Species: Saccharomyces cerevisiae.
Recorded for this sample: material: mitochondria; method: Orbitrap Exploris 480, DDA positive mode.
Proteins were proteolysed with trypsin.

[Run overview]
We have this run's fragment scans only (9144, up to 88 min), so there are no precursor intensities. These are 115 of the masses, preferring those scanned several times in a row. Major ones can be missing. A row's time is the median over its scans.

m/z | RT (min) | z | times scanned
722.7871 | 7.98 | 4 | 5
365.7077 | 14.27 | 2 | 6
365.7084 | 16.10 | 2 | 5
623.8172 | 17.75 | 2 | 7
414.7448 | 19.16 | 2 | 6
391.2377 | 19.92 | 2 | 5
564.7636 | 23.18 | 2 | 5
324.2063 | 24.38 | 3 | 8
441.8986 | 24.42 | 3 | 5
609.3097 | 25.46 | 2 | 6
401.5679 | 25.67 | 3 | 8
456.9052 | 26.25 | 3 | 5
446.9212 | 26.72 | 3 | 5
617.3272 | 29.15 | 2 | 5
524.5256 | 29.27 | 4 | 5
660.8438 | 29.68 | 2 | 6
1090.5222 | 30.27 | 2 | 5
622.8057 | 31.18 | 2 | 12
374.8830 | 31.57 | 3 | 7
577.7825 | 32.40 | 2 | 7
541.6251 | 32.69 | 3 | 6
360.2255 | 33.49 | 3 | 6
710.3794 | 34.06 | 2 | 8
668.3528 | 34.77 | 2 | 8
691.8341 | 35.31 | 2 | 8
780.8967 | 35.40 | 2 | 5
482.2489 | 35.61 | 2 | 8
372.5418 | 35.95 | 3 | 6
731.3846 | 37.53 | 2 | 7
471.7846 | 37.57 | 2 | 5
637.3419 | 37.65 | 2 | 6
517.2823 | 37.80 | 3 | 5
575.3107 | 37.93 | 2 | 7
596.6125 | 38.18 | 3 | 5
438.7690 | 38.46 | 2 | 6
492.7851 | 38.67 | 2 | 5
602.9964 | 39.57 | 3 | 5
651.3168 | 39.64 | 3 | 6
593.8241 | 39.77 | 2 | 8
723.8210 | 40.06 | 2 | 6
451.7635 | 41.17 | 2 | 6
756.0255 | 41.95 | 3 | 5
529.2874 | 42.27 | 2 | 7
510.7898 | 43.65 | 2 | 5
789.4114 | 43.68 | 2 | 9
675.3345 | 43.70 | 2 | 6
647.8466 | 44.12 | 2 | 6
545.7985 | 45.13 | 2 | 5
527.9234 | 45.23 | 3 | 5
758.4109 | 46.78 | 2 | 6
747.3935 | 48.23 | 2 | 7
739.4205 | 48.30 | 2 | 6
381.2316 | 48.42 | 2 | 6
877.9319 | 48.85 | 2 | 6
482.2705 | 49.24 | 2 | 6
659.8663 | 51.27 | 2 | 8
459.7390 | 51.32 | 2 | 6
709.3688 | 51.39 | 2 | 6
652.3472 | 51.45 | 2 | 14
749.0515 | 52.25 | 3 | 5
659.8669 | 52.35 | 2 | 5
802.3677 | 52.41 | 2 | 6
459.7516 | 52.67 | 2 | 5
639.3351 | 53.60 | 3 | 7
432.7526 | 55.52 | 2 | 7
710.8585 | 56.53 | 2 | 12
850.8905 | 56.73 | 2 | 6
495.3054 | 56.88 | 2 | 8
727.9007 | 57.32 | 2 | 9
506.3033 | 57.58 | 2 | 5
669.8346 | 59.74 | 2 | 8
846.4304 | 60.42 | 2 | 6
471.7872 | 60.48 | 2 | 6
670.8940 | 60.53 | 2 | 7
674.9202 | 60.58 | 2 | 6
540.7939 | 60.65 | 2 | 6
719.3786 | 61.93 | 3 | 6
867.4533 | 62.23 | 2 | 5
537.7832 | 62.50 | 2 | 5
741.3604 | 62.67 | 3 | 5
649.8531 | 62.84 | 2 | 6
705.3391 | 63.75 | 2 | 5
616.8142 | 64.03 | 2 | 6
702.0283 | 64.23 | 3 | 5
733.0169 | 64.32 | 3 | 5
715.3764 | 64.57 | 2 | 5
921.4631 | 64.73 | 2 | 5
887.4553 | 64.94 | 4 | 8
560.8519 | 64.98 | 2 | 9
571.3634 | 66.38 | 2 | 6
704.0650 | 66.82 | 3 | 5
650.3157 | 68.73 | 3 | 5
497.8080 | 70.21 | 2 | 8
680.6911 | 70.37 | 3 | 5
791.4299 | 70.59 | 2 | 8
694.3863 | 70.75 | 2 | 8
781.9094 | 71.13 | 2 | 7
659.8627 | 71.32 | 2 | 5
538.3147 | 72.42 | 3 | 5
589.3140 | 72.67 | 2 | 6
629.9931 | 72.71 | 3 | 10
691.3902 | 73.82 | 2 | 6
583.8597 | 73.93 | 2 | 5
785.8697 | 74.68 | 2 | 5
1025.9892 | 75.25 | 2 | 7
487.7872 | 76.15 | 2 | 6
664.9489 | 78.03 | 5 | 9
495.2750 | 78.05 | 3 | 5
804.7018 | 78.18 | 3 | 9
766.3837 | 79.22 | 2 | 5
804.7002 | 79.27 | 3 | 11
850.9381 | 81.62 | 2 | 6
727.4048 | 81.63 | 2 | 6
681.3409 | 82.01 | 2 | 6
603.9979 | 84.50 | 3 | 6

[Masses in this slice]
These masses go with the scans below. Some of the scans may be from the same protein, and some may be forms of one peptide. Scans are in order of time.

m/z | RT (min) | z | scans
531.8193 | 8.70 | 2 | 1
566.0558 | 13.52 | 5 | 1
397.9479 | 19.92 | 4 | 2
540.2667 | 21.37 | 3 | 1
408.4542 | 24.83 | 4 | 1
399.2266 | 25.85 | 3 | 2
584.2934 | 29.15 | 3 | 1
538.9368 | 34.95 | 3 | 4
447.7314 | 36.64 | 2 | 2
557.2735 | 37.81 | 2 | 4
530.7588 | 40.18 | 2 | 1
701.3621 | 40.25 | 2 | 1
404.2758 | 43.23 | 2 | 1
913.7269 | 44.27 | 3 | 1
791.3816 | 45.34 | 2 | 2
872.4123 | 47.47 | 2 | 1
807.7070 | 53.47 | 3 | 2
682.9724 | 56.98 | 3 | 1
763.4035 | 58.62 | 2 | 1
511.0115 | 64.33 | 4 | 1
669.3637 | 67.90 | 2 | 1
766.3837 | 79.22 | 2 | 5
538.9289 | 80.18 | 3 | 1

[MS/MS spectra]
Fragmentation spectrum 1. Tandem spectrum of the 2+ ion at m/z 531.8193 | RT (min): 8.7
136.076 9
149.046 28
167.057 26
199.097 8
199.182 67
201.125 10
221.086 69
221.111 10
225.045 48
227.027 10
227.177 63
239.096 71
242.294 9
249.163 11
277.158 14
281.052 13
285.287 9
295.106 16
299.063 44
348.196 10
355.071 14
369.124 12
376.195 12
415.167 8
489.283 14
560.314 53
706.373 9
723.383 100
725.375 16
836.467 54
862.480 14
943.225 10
Labelled peaks: no assignments
Best match: no reliable match

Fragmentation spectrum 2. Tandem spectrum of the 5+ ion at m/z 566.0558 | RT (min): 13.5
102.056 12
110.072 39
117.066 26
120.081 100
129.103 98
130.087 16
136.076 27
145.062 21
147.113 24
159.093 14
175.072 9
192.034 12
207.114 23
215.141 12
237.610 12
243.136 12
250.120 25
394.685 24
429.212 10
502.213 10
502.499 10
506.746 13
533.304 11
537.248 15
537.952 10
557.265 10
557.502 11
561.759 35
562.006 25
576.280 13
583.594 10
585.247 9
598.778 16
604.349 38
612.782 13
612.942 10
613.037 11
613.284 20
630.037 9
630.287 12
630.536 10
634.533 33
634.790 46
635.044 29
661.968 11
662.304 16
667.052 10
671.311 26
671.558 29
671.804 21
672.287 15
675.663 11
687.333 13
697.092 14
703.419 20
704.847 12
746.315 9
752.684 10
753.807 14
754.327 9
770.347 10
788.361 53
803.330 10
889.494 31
Labelled peaks:
y(1) +K	147.113
y(3)^2 +HE	207.114
y(4) +Y	576.280
y(6) +PD	788.361
y(6)^2	394.685
y(11)^2	704.847
y(22)^5	537.248
b(2) +GS	145.062
y(1)-H2O	129.103
y(1)-NH3	130.087
y(6)-H2O	770.347
a(2)	117.066
E immonium	102.056
H immonium	110.072
F immonium	120.081
Y immonium	136.076
Best match: GSFSGHDDVHNQHSEYLKPDYHEK
Probability: 0.90
Protein: Vacuolar cation-transporting ATPase YPK9 (YPK9, Q12697)

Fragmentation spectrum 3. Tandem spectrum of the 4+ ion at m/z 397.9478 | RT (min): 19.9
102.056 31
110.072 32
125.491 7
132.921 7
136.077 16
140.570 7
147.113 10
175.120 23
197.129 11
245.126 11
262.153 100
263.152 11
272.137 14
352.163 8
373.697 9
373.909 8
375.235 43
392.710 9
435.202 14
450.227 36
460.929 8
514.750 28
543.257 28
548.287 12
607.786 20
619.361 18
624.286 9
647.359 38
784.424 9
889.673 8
Labelled peaks:
y(1) +R	175.120
y(2) +S	262.153
y(3) +I	375.235
b(2) +RD	272.137
b(3) +Y	435.202
b(4) +L	548.287
b(5) +V	647.359
b(6) +H	784.424
b(6)^2	392.710
b(7)^2 +D	450.227
b(8)^2 +E	514.750
b(9)^2 +G	543.257
b(10)^2 +E	607.786
y(2)-NH3	245.126
a(5)	619.361
internal VHD	352.163
E immonium	102.056
H immonium	110.072
Y immonium	136.077
Best match: RDYLVHDEGEISR
Probability: 0.99
Protein: Small ribosomal subunit protein uS17m (MRPS17, Q03246)

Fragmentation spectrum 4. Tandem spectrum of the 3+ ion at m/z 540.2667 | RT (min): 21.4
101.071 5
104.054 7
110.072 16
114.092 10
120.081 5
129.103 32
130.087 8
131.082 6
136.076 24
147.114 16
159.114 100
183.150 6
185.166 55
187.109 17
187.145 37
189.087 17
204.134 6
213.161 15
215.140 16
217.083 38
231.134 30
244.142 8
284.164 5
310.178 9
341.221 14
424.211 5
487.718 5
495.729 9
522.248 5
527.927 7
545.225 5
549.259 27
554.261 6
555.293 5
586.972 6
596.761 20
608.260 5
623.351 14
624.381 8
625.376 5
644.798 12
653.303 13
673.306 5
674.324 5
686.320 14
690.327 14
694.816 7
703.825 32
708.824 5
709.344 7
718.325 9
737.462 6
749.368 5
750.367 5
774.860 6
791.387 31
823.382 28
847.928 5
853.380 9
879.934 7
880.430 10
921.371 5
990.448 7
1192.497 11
Labelled peaks:
y(1) +K	147.114
y(2) +Y	310.178
y(5) +HEN	690.327
y(7) +HY	990.448
y(7)^2	495.729
y(9)^2 +SD	596.761
y(10)^2 +L	653.303
y(11)^2 +T	703.825
b(2) +VI	213.161
y(1)-H2O	129.103
y(1)-NH3	130.087
y(11)-H2O^2	694.816
a(2)	185.166
H immonium	110.072
Y immonium	136.076
Best match: VITLSDHYHENYK
Probability: 0.99
Protein: Iron transport multicopper oxidase FET5 (FET5, P43561)

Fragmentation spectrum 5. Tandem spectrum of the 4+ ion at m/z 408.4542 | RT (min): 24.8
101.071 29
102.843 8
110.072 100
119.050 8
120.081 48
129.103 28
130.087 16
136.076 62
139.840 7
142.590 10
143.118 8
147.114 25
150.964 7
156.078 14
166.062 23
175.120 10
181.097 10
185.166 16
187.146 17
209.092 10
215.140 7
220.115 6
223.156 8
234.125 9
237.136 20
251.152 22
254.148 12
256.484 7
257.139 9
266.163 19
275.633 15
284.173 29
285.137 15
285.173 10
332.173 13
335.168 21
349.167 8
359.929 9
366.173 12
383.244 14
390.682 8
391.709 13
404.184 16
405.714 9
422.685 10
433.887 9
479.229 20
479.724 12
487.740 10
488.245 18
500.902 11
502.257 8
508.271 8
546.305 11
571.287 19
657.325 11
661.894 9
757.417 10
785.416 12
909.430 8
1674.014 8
Labelled peaks:
y(1) +K	147.114
y(2) +H	284.173
y(2)^2	142.590
y(3) +V	383.244
y(4) +Y	546.305
b(2) +IH	251.152
b(5)^2 +FHQ	332.173
b(7)^2 +FM[Oxidation]	479.229
y(1)-H2O	129.103
y(1)-NH3	130.087
y(2)-H2O	266.163
a(2)	223.156
internal VH	237.136
internal HF-CO	257.139
internal HF	285.137
Q immonium	101.071
H immonium	110.072
F immonium	120.081
Y immonium	136.076
Best match: IHFHQFM[Oxidation]QYVHK
Probability: 0.99
Protein: Protein AFG1 (AFG1, P32317)

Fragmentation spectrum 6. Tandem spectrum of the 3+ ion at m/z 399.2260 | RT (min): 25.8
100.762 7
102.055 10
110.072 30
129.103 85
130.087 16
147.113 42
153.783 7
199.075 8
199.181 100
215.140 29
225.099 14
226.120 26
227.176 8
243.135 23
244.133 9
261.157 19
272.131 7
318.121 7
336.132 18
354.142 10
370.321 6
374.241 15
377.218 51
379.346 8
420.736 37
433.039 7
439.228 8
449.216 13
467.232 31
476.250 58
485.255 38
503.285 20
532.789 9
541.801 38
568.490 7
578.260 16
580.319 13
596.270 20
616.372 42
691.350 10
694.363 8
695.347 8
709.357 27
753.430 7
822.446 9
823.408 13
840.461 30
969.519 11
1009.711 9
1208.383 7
Labelled peaks:
y(1) +K	147.113
y(2) +N	261.157
y(3) +L	374.241
y(4) +E	503.285
y(5) +L	616.372
y(6) +H	753.430
y(6)^2	377.218
y(7) +S	840.461
y(7)^2	420.736
y(8) +E	969.519
y(8)^2	485.255
y(9)^2 +I	541.801
b(2) +LI	227.176
b(5) +ESH	580.319
b(7) +LE	822.446
y(1)-H2O	129.103
y(1)-NH3	130.087
y(2)-NH3	244.133
y(8)-H2O^2	476.250
y(9)-H2O^2	532.789
a(2)	199.181
internal IE-CO	215.140
internal SH	225.099
internal IE	243.135
internal ESH-H2O	336.132
internal ESH	354.142
E immonium	102.055
H immonium	110.072
Best match: LIESHLELNK
Probability: 0.99
Protein: Aspartate aminotransferase, mitochondrial (AAT1, Q01802)

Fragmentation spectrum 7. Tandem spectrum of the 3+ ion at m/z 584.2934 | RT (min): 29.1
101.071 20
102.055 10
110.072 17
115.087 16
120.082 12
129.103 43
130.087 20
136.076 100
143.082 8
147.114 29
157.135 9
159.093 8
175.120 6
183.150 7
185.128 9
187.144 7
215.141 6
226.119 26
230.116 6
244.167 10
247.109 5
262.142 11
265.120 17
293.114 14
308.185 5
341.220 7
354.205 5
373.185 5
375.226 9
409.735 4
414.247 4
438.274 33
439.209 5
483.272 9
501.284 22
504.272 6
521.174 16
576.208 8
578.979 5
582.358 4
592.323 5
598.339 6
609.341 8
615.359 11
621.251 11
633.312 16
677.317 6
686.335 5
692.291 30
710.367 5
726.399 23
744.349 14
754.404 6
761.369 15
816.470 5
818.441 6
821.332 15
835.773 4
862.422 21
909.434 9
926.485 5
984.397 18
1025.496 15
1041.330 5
Labelled peaks:
y(1) +K	147.114
y(2) +D	262.142
y(3) +I	375.226
y(4) +E	504.272
y(5) +E	633.312
y(6) +Q	761.369
y(7) +T	862.422
y(8) +Y	1025.496
b(3) +KWV	414.247
b(4) +S	501.284
b(5) +P	598.339
b(6) +Q	726.399
y(1)-H2O	129.103
y(1)-NH3	130.087
y(6)-NH3	744.349
b(4)-H2O	483.272
Q immonium	101.071
E immonium	102.055
Y immonium	136.076
W immonium	159.093
Best match: KWVSPQYTQEEIDK
Probability: 0.99
Protein: Apurinic-apyrimidinic endonuclease 1 (APN1, P22936)

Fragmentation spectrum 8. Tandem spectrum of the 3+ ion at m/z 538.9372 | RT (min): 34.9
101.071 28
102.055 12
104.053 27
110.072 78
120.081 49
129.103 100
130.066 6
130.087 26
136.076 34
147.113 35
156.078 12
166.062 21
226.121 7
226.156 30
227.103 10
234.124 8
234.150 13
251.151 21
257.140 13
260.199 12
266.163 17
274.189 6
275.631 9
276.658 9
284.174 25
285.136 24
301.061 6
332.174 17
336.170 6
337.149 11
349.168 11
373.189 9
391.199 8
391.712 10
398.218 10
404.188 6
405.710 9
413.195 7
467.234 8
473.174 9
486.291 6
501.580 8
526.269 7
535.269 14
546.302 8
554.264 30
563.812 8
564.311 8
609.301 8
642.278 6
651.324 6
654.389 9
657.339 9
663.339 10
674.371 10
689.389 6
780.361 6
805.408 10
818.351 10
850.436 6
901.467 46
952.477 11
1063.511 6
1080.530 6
Relative to scan 5, the neutral mass is about 16.00 Da lighter. Recurring here: scan 5's b(2), b(5)^2, y(1), y(2) and y(4).
Labelled peaks:
y(1) +K	147.113
y(2) +H	284.174
y(4) +YV	546.302
y(5) +Q	674.371
y(6) +M	805.408
y(7) +F	952.477
y(8) +Q	1080.530
y(9)^2 +H	609.301
b(2) +IH	251.151
b(3) +F	398.218
b(4) +H	535.269
b(5) +Q	663.339
b(5)^2	332.174
b(6)^2 +F	405.710
y(1)-H2O	129.103
y(1)-NH3	130.087
y(2)-H2O	266.163
y(5)-NH3	657.339
y(8)-NH3	1063.511
internal HF-CO	257.140
internal HF	285.136
internal FHQ	413.195
Q immonium	101.071
M immonium	104.053
H immonium	110.072
F immonium	120.081
Y immonium	136.076
Best match: IHFHQFMQYVHK
Probability: 0.99
Protein: Protein AFG1 (AFG1, P32317)
Apparently also in the isolation window: DKFYPEMDPKPDSNVEIK [z=4] - y(2) 260.199, b(3) 391.199, b(4) 554.264, y(6) 689.389, b(6) 780.361, y(8) 901.467

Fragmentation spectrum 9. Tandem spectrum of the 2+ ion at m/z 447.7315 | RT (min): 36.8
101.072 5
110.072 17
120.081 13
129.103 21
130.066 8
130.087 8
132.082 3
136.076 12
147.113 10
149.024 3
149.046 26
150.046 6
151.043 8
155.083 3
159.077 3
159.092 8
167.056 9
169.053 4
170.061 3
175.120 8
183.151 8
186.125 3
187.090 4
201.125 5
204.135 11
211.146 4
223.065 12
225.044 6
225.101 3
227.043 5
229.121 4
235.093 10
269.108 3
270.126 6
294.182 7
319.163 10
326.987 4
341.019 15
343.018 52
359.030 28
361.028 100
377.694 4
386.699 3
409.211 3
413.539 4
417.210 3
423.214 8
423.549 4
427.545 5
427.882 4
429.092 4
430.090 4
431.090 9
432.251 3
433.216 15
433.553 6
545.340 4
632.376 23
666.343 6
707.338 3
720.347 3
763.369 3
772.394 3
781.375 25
Labelled peaks:
y(1) +R	175.120
y(5)	545.340
y(6) +S	632.376
y(7) +C[Methylthio]	781.375
b(7)	720.347
y(7)-H2O	763.369
a(2)	235.093
Best match: LC[Methylthio]SGVTIR
Probability: 0.90
Protein: Small ribosomal subunit protein uS8m (MRPS8, Q03799)

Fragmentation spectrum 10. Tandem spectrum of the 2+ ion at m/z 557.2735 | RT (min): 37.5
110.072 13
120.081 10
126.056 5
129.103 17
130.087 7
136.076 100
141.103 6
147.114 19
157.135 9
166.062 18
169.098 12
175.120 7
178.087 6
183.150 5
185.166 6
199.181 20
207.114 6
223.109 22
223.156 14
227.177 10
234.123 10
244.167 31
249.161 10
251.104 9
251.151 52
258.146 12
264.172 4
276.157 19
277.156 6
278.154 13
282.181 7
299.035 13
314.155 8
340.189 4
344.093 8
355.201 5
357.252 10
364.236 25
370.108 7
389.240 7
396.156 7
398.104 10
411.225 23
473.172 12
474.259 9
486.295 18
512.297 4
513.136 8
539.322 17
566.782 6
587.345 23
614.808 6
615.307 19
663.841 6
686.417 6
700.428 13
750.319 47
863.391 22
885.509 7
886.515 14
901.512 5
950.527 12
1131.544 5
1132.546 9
Labelled peaks:
y(1) +K	147.114
y(2) +M	278.154
y(6)	750.319
b(2) +IH	251.151
b(3) +L	364.236
y(1)-H2O	129.103
y(1)-NH3	130.087
a(2)	223.156
internal PMED	473.172
H immonium	110.072
Best match: IHLPMEDMK
Probability: 0.99
Protein: Small ribosomal subunit protein uS8m (MRPS8, Q03799)

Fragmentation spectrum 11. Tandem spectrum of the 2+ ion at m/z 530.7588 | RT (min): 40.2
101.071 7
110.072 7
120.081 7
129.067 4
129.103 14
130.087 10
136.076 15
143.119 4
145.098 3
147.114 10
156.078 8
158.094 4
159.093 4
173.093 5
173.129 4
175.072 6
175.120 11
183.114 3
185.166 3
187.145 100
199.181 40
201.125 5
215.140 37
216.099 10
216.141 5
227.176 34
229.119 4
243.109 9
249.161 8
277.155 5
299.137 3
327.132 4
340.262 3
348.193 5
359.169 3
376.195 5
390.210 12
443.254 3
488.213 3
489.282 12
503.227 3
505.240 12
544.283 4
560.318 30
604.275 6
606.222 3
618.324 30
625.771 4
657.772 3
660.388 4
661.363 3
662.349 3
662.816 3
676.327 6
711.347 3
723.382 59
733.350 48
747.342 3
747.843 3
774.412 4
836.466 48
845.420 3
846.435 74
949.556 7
Labelled peaks: no assignments
Best match: none found

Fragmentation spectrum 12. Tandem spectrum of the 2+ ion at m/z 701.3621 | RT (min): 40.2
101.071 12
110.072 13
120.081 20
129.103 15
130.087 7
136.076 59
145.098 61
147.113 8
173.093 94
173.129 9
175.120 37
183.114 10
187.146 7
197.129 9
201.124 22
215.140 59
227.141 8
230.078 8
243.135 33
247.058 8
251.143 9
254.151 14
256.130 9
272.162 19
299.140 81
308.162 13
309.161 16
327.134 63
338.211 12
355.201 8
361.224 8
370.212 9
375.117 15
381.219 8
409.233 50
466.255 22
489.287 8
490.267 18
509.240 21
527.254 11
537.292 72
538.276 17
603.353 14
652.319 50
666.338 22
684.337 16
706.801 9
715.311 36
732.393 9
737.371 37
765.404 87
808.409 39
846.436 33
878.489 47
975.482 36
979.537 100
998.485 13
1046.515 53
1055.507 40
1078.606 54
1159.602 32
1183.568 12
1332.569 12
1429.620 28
Labelled peaks:
y(1) +R	175.120
y(3) +VS	361.224
y(4) +E	490.267
y(5) +I	603.353
y(6) +E	732.393
y(7) +N	846.436
y(8) +E	975.482
y(9) +A	1046.515
y(10) +L	1159.602
b(2) +EI	243.135
b(3)-H2O	338.211
a(2)	215.140
Best match: EILAENEIEVSR
Probability: 0.99
Protein: Iron transport multicopper oxidase FET5 (FET5, P43561)

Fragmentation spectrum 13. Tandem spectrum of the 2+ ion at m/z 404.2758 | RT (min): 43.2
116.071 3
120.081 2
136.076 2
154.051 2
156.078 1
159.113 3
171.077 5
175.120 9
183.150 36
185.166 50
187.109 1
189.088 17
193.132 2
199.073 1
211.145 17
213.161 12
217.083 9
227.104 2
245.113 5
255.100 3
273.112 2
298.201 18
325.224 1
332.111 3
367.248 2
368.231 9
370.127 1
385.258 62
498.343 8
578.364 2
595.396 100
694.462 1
Labelled peaks:
y(1) +R	175.120
y(3) +PI	385.258
y(4) +L	498.343
y(5) +P	595.396
y(5)^2	298.201
y(6) +V	694.462
b(2) +IV	213.161
y(3)-H2O	367.248
y(3)-NH3	368.231
y(5)-NH3	578.364
a(2)	185.166
internal PL-CO	183.150
internal PL	211.145
Best match: IVPLPIR
Probability: 0.99
Protein: Small ribosomal subunit protein uS19m (RSM19, P53733)

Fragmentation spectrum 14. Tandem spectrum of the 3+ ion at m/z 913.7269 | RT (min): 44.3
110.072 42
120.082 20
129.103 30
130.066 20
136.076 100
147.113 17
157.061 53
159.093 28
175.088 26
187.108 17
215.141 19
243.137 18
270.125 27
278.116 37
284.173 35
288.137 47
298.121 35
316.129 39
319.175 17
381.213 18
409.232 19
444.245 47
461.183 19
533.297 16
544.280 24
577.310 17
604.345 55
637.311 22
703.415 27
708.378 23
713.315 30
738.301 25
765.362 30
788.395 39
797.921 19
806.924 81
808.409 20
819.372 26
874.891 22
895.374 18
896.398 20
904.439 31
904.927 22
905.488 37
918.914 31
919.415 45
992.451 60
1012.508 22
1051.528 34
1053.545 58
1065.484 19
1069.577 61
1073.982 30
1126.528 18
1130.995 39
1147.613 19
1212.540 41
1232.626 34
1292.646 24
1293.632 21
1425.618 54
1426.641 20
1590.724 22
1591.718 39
Labelled peaks:
y(1) +K	147.113
y(2) +H	284.173
y(6)	708.378
y(10)	1126.528
y(15)^2	819.372
y(17)^2 +AQ	918.914
y(18)^2 +F	992.451
y(19)^2 +Y	1073.982
y(20)^2 +N	1130.995
y(21)^2 +Y	1212.540
b(2) +EW	316.129
y(1)-H2O	129.103
y(16)-NH3^2	874.891
y(19)-NH3^2	1065.484
b(2)-H2O	298.121
b(3)-H2O	461.183
b(5)-H2O	738.301
a(2)	288.137
H immonium	110.072
F immonium	120.082
Y immonium	136.076
W immonium	159.093
y(17)^2 13C	919.415
Best match: EWYNYFAQASHTDDSTDSHTVHK
Probability: 0.90
Protein: Protein AFG1 (AFG1, P32317)

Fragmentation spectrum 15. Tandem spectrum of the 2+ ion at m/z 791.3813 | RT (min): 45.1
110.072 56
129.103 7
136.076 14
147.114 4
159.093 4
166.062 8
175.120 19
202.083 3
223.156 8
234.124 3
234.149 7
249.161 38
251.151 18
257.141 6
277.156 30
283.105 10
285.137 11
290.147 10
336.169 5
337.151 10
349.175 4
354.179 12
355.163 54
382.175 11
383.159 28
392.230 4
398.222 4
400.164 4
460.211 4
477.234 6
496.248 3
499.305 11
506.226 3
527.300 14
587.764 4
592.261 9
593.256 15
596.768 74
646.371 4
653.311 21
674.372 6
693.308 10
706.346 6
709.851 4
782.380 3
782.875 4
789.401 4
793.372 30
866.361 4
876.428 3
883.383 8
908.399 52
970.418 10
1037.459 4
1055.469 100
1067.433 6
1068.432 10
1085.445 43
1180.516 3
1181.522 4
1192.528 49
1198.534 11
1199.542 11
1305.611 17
Labelled peaks:
y(1) +R	175.120
y(2) +D	290.147
y(4) +SE	506.226
y(5) +S	593.256
y(6) +I	706.346
y(7) +S	793.372
y(8) +D	908.399
y(9) +F	1055.469
y(10) +H	1192.528
y(10)^2	596.768
y(11) +I	1305.611
y(11)^2	653.311
y(12)^2 +I	709.851
b(2) +YI	277.156
b(4) +IH	527.300
b(5) +F	674.372
b(6) +D	789.401
b(7) +S	876.428
y(9)-H2O	1037.459
y(10)-H2O^2	587.764
a(2)	249.161
a(4)	499.305
a(5)	646.371
prec-H2O^2	782.380
prec-NH3^2	782.875
internal IH-CO	223.156
internal IH	251.151
internal HF-CO	257.141
internal HF	285.137
internal IHF	398.222
internal HFD	400.164
H immonium	110.072
Y immonium	136.076
Best match: YIIHFDSISSEDR
Probability: 0.99
Protein: Long-chain-fatty-acid--CoA ligase 1 (FAA1, P30624)

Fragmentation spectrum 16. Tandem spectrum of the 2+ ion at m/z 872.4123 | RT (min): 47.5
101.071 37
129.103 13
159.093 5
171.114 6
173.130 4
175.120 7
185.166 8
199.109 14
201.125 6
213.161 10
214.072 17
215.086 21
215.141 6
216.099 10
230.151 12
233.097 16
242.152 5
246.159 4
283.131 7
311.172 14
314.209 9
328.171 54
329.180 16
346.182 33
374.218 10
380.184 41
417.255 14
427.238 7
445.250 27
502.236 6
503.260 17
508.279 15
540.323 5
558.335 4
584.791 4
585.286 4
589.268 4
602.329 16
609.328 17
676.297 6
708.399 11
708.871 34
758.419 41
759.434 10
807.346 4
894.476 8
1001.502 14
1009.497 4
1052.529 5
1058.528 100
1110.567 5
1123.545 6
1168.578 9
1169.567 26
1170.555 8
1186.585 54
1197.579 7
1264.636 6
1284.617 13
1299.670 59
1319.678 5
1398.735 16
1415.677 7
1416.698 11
Labelled peaks:
y(2) +TY	283.131
y(3) +P	380.184
y(4) +K	508.279
y(5) +T	609.328
y(6) +V	708.399
y(7) +W	894.476
y(8) +D	1009.497
y(10) +ST	1197.579
y(11) +S	1284.617
b(2) +LS	201.125
b(3) +Q	329.180
b(3)-H2O	311.172
a(2)	173.130
Q immonium	101.071
W immonium	159.093
Best match: LSQMSSTDWVTKPTY
Probability: 0.90
Protein: Protein AFG1 (AFG1, P32317)

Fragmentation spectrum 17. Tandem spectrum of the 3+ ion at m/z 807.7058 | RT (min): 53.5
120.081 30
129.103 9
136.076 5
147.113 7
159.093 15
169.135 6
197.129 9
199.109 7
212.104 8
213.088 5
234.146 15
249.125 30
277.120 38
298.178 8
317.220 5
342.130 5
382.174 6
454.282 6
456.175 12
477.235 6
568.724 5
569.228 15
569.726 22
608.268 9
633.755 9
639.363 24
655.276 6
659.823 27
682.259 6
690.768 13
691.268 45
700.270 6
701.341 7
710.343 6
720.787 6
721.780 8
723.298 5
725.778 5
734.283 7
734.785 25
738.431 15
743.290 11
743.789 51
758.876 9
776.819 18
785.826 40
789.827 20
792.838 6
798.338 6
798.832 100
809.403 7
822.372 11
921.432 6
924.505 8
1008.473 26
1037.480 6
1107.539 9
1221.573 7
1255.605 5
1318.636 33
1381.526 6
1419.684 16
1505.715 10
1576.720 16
Labelled peaks:
y(1) +K	147.113
y(3) +GL	317.220
y(4) +H	454.282
y(6) +GQ	639.363
y(7) +V	738.431
y(8) +W	924.505
y(11) +DDT	1255.605
y(13) +SY	1505.715
y(18)^2	1037.480
b(2) +FE	277.120
y(1)-H2O	129.103
y(12)-NH3^2	701.341
a(2)	249.125
internal PDE	342.130
internal PDEN	456.175
F immonium	120.081
Y immonium	136.076
W immonium	159.093
Best match: FEAPDENISYDDTWVGQHGLK
Probability: 0.99
Protein: Probable metabolite transport protein YBR241C (YBR241C, P38142)

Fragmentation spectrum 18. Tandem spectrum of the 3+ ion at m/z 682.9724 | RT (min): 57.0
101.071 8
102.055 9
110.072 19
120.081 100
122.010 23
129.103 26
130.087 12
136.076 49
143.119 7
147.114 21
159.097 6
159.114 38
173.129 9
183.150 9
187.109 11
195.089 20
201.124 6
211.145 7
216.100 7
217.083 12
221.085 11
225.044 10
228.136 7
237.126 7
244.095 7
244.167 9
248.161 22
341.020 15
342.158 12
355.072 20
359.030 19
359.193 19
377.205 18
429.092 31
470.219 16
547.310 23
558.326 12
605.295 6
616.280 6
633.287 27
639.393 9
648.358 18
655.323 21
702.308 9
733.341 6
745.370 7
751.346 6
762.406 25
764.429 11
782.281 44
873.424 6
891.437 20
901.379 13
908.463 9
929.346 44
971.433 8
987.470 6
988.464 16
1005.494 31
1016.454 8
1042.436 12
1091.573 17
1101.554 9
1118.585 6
Labelled peaks:
y(1) +K	147.114
y(2) +T	248.161
y(3) +E	377.205
y(5) +GI	547.310
y(6) +T	648.358
y(7) +N	762.406
y(8) +E	891.437
y(9) +N	1005.494
y(10) +L	1118.585
b(2) +GH	195.089
b(3) +F	342.158
b(4) +Q	470.219
b(5) +Y	633.287
b(6) +C[Methylthio]	782.281
b(7) +F	929.346
b(8) +L	1042.436
y(1)-H2O	129.103
y(1)-NH3	130.087
y(3)-H2O	359.193
y(7)-NH3	745.370
y(8)-H2O	873.424
y(9)-H2O	987.470
y(9)-NH3	988.464
y(10)-NH3	1101.554
internal NT	216.100
internal LN	228.136
internal NE	244.095
Q immonium	101.071
E immonium	102.055
H immonium	110.072
F immonium	120.081
Y immonium	136.076
Best match: GHFQYC[Methylthio]FLNENTGIETK
Probability: 0.99
Protein: Endosomal protein P24B (EMP24, P32803)

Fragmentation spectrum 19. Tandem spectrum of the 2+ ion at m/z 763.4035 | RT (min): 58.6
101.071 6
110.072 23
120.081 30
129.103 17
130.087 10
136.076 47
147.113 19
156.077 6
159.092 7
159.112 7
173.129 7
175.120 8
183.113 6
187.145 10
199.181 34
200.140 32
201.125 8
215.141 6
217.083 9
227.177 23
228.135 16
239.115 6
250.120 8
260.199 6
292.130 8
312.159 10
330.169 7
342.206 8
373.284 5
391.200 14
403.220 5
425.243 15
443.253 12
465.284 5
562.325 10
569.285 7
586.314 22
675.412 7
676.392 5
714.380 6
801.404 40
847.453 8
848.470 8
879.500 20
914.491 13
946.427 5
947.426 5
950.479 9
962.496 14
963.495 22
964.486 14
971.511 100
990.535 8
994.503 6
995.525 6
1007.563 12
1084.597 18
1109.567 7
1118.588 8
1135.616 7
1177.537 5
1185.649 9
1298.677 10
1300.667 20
Labelled peaks:
y(1) +K	147.113
y(5)	562.325
y(6) +L	675.412
y(8) +GF	879.500
y(9) +Q	1007.563
y(10) +Q	1135.616
y(11) +Y	1298.677
b(2) +NL	228.135
b(3) +Y	391.200
b(8)	964.486
y(1)-H2O	129.103
y(1)-NH3	130.087
y(7)-NH3^2	403.220
y(9)-NH3	990.535
y(10)-NH3	1118.588
a(2)	200.140
Q immonium	101.071
F immonium	120.081
Y immonium	136.076
Best match: NLYQQGFLSSLQK
Probability: 0.98
Protein: Small ribosomal subunit protein uS8m (MRPS8, Q03799)

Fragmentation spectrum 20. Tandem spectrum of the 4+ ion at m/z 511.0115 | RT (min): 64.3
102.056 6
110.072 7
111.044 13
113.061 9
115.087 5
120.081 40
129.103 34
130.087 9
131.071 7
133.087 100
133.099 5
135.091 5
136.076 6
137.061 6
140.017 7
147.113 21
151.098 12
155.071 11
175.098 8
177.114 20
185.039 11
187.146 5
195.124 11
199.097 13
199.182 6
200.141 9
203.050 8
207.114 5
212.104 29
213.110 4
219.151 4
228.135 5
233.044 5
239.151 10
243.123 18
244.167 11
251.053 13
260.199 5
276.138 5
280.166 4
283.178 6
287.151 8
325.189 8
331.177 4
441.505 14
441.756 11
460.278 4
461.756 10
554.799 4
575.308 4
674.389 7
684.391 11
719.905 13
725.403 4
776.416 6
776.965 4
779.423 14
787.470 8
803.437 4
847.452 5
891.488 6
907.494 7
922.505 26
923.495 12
Labelled peaks:
y(1) +K	147.113
y(2) +L	260.199
y(4) +EA	460.278
y(5) +D	575.308
y(8) +PHI	922.505
y(8)^2	461.756
y(12)^2	684.391
y(13)^2 +A	719.905
y(16)^4 +PNI	441.505
y(1)-H2O	129.103
y(1)-NH3	130.087
a(1)	102.056
a(2)	251.053
internal AGF	276.138
internal PNI	325.189
H immonium	110.072
F immonium	120.081
y(16)^4 13C	441.756
Best match: EC[Methylthio]PNIAGFIKPHIDEALK
Probability: 0.90
Protein: Reticulon-like protein 1 (RTN1, Q04947)

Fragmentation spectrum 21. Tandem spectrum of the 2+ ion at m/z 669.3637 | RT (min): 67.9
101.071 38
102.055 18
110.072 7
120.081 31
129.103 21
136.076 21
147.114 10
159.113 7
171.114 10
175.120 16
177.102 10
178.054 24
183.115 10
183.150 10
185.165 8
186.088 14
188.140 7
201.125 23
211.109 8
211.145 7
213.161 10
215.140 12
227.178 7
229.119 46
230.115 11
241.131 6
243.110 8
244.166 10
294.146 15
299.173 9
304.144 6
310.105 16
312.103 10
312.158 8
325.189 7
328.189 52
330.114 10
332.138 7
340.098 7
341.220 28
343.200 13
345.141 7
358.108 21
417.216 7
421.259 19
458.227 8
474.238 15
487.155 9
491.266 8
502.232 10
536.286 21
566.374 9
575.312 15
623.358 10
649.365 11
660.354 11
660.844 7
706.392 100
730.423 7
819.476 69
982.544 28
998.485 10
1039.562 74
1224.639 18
Labelled peaks:
y(1) +R	175.120
y(3) +VF	421.259
y(4) +D	536.286
y(5) +I	649.365
y(6) +G	706.392
y(7) +L	819.476
y(8) +Y	982.544
y(9) +G	1039.562
y(11) +GQ	1224.639
b(2) +LG	171.114
b(3) +Q	299.173
y(10)-H2O^2	575.312
b(5)-NH3	502.232
internal GQ	186.088
internal ID-CO	201.125
internal ID	229.119
internal GQG	243.110
internal IDV	328.189
Q immonium	101.071
F immonium	120.081
Y immonium	136.076
Best match: LGQGYLGIDVFR
Probability: 0.99
Protein: Apurinic-apyrimidinic endonuclease 1 (APN1, P22936)

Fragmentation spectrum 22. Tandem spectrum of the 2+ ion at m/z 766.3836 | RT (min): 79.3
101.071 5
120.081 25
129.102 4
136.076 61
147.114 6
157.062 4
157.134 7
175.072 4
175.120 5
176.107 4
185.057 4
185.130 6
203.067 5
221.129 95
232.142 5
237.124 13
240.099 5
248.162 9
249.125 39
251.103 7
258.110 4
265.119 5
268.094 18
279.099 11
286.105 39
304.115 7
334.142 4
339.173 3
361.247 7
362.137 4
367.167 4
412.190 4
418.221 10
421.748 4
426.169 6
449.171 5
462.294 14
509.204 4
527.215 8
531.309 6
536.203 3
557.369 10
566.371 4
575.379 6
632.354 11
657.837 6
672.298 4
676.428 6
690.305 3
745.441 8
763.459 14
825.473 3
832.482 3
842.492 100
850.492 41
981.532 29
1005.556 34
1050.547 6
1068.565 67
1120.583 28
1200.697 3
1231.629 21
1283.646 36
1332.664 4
Labelled peaks:
y(1) +R	175.120
y(2) +G	232.142
y(3) +W	418.221
y(4) +I	531.309
y(5) +T	632.354
y(6) +L	745.441
y(7) +P	842.492
y(7)^2	421.748
y(8) +Y	1005.556
y(9) +D	1120.583
y(10) +Y	1283.646
b(2) +TF	249.125
b(3) +Y	412.190
b(4) +D	527.215
y(7)-NH3	825.473
b(4)-H2O	509.204
a(2)	221.129
internal YD-CO	251.103
internal YD	279.099
internal FYD	426.169
F immonium	120.081
Y immonium	136.076
Best match: TFYDYPLTIWGR
Probability: 0.99
Protein: Protein AFG1 (AFG1, P32317)

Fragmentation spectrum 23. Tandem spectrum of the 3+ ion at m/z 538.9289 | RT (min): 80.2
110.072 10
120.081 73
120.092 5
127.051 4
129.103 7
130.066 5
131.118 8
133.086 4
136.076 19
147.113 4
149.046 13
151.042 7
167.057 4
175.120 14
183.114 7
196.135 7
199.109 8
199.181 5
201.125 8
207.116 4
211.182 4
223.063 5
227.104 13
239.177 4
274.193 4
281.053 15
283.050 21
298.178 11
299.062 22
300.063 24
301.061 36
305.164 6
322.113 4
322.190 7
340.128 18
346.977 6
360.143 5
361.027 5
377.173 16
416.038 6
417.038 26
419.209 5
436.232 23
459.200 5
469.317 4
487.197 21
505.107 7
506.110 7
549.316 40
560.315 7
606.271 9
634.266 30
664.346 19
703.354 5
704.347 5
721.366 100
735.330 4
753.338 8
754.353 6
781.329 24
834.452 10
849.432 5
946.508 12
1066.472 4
Labelled peaks:
y(1) +R	175.120
y(2) +F	322.190
y(3) +N	436.232
y(4) +L	549.316
y(5) +D	664.346
y(6) +G	721.366
y(7) +L	834.452
b(3) +SDH	340.128
b(4) +F	487.197
b(5) +F	634.266
b(6) +F	781.329
b(9) +LGD	1066.472
y(2)-NH3	305.164
y(3)-NH3	419.209
y(6)-H2O	703.354
y(6)-NH3	704.347
b(3)-H2O	322.113
a(4)	459.200
a(5)	606.271
a(6)	753.338
H immonium	110.072
F immonium	120.081
Best match: SDHFFFLGDLNFR
Probability: 0.99
Protein: Phosphatidylinositol 4,5-bisphosphate 5-phosphatase INP54 (INP54, Q08227)

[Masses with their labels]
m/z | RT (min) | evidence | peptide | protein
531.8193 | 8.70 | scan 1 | no label | -
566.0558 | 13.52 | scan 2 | GSFSGHDDVHNQHSEYLKPDYHEK | YPK9
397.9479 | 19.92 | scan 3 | RDYLVHDEGEISR | MRPS17
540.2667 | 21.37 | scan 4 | VITLSDHYHENYK | FET5
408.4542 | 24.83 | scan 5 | IHFHQFM[Oxidation]QYVHK | AFG1
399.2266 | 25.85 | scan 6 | LIESHLELNK | AAT1
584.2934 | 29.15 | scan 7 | KWVSPQYTQEEIDK | APN1
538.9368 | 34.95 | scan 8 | IHFHQFMQYVHK | AFG1
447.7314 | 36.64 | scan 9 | LC[Methylthio]SGVTIR | MRPS8
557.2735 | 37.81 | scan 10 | IHLPMEDMK | MRPS8
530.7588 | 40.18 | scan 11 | no label | -
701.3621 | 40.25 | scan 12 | EILAENEIEVSR | FET5
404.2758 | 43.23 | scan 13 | IVPLPIR | RSM19
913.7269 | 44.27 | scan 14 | EWYNYFAQASHTDDSTDSHTVHK | AFG1
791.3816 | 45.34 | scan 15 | YIIHFDSISSEDR | FAA1
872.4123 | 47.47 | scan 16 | LSQMSSTDWVTKPTY | AFG1
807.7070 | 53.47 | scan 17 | FEAPDENISYDDTWVGQHGLK | YBR241C
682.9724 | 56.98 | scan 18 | GHFQYC[Methylthio]FLNENTGIETK | EMP24
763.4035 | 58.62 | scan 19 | NLYQQGFLSSLQK | MRPS8
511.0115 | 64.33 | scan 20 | EC[Methylthio]PNIAGFIKPHIDEALK | RTN1
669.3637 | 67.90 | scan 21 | LGQGYLGIDVFR | APN1
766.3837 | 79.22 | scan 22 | TFYDYPLTIWGR | AFG1
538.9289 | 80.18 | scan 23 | SDHFFFLGDLNFR | INP54

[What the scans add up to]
- Scans 4 and 12: 2 peptides of Iron transport multicopper oxidase FET5 (FET5, P43561). These scans cover residues 159-171 and 610-621 of its 622 residues.
- Scans 5, 8, 14, 16 and 22: 4 peptides of Protein AFG1 (AFG1, P32317). These scans cover residues 152-163, 313-347 and 495-509 of its 509 residues.
- Scans 7 and 21: 2 peptides of Apurinic-apyrimidinic endonuclease 1 (APN1, P22936). These scans cover residues 51-64 and 247-258 of its 367 residues.
- Scans 9, 10 and 19: 3 peptides of Small ribosomal subunit protein uS8m (MRPS8, Q03799). These scans cover residues 38-50, 99-107 and 109-116 of its 155 residues.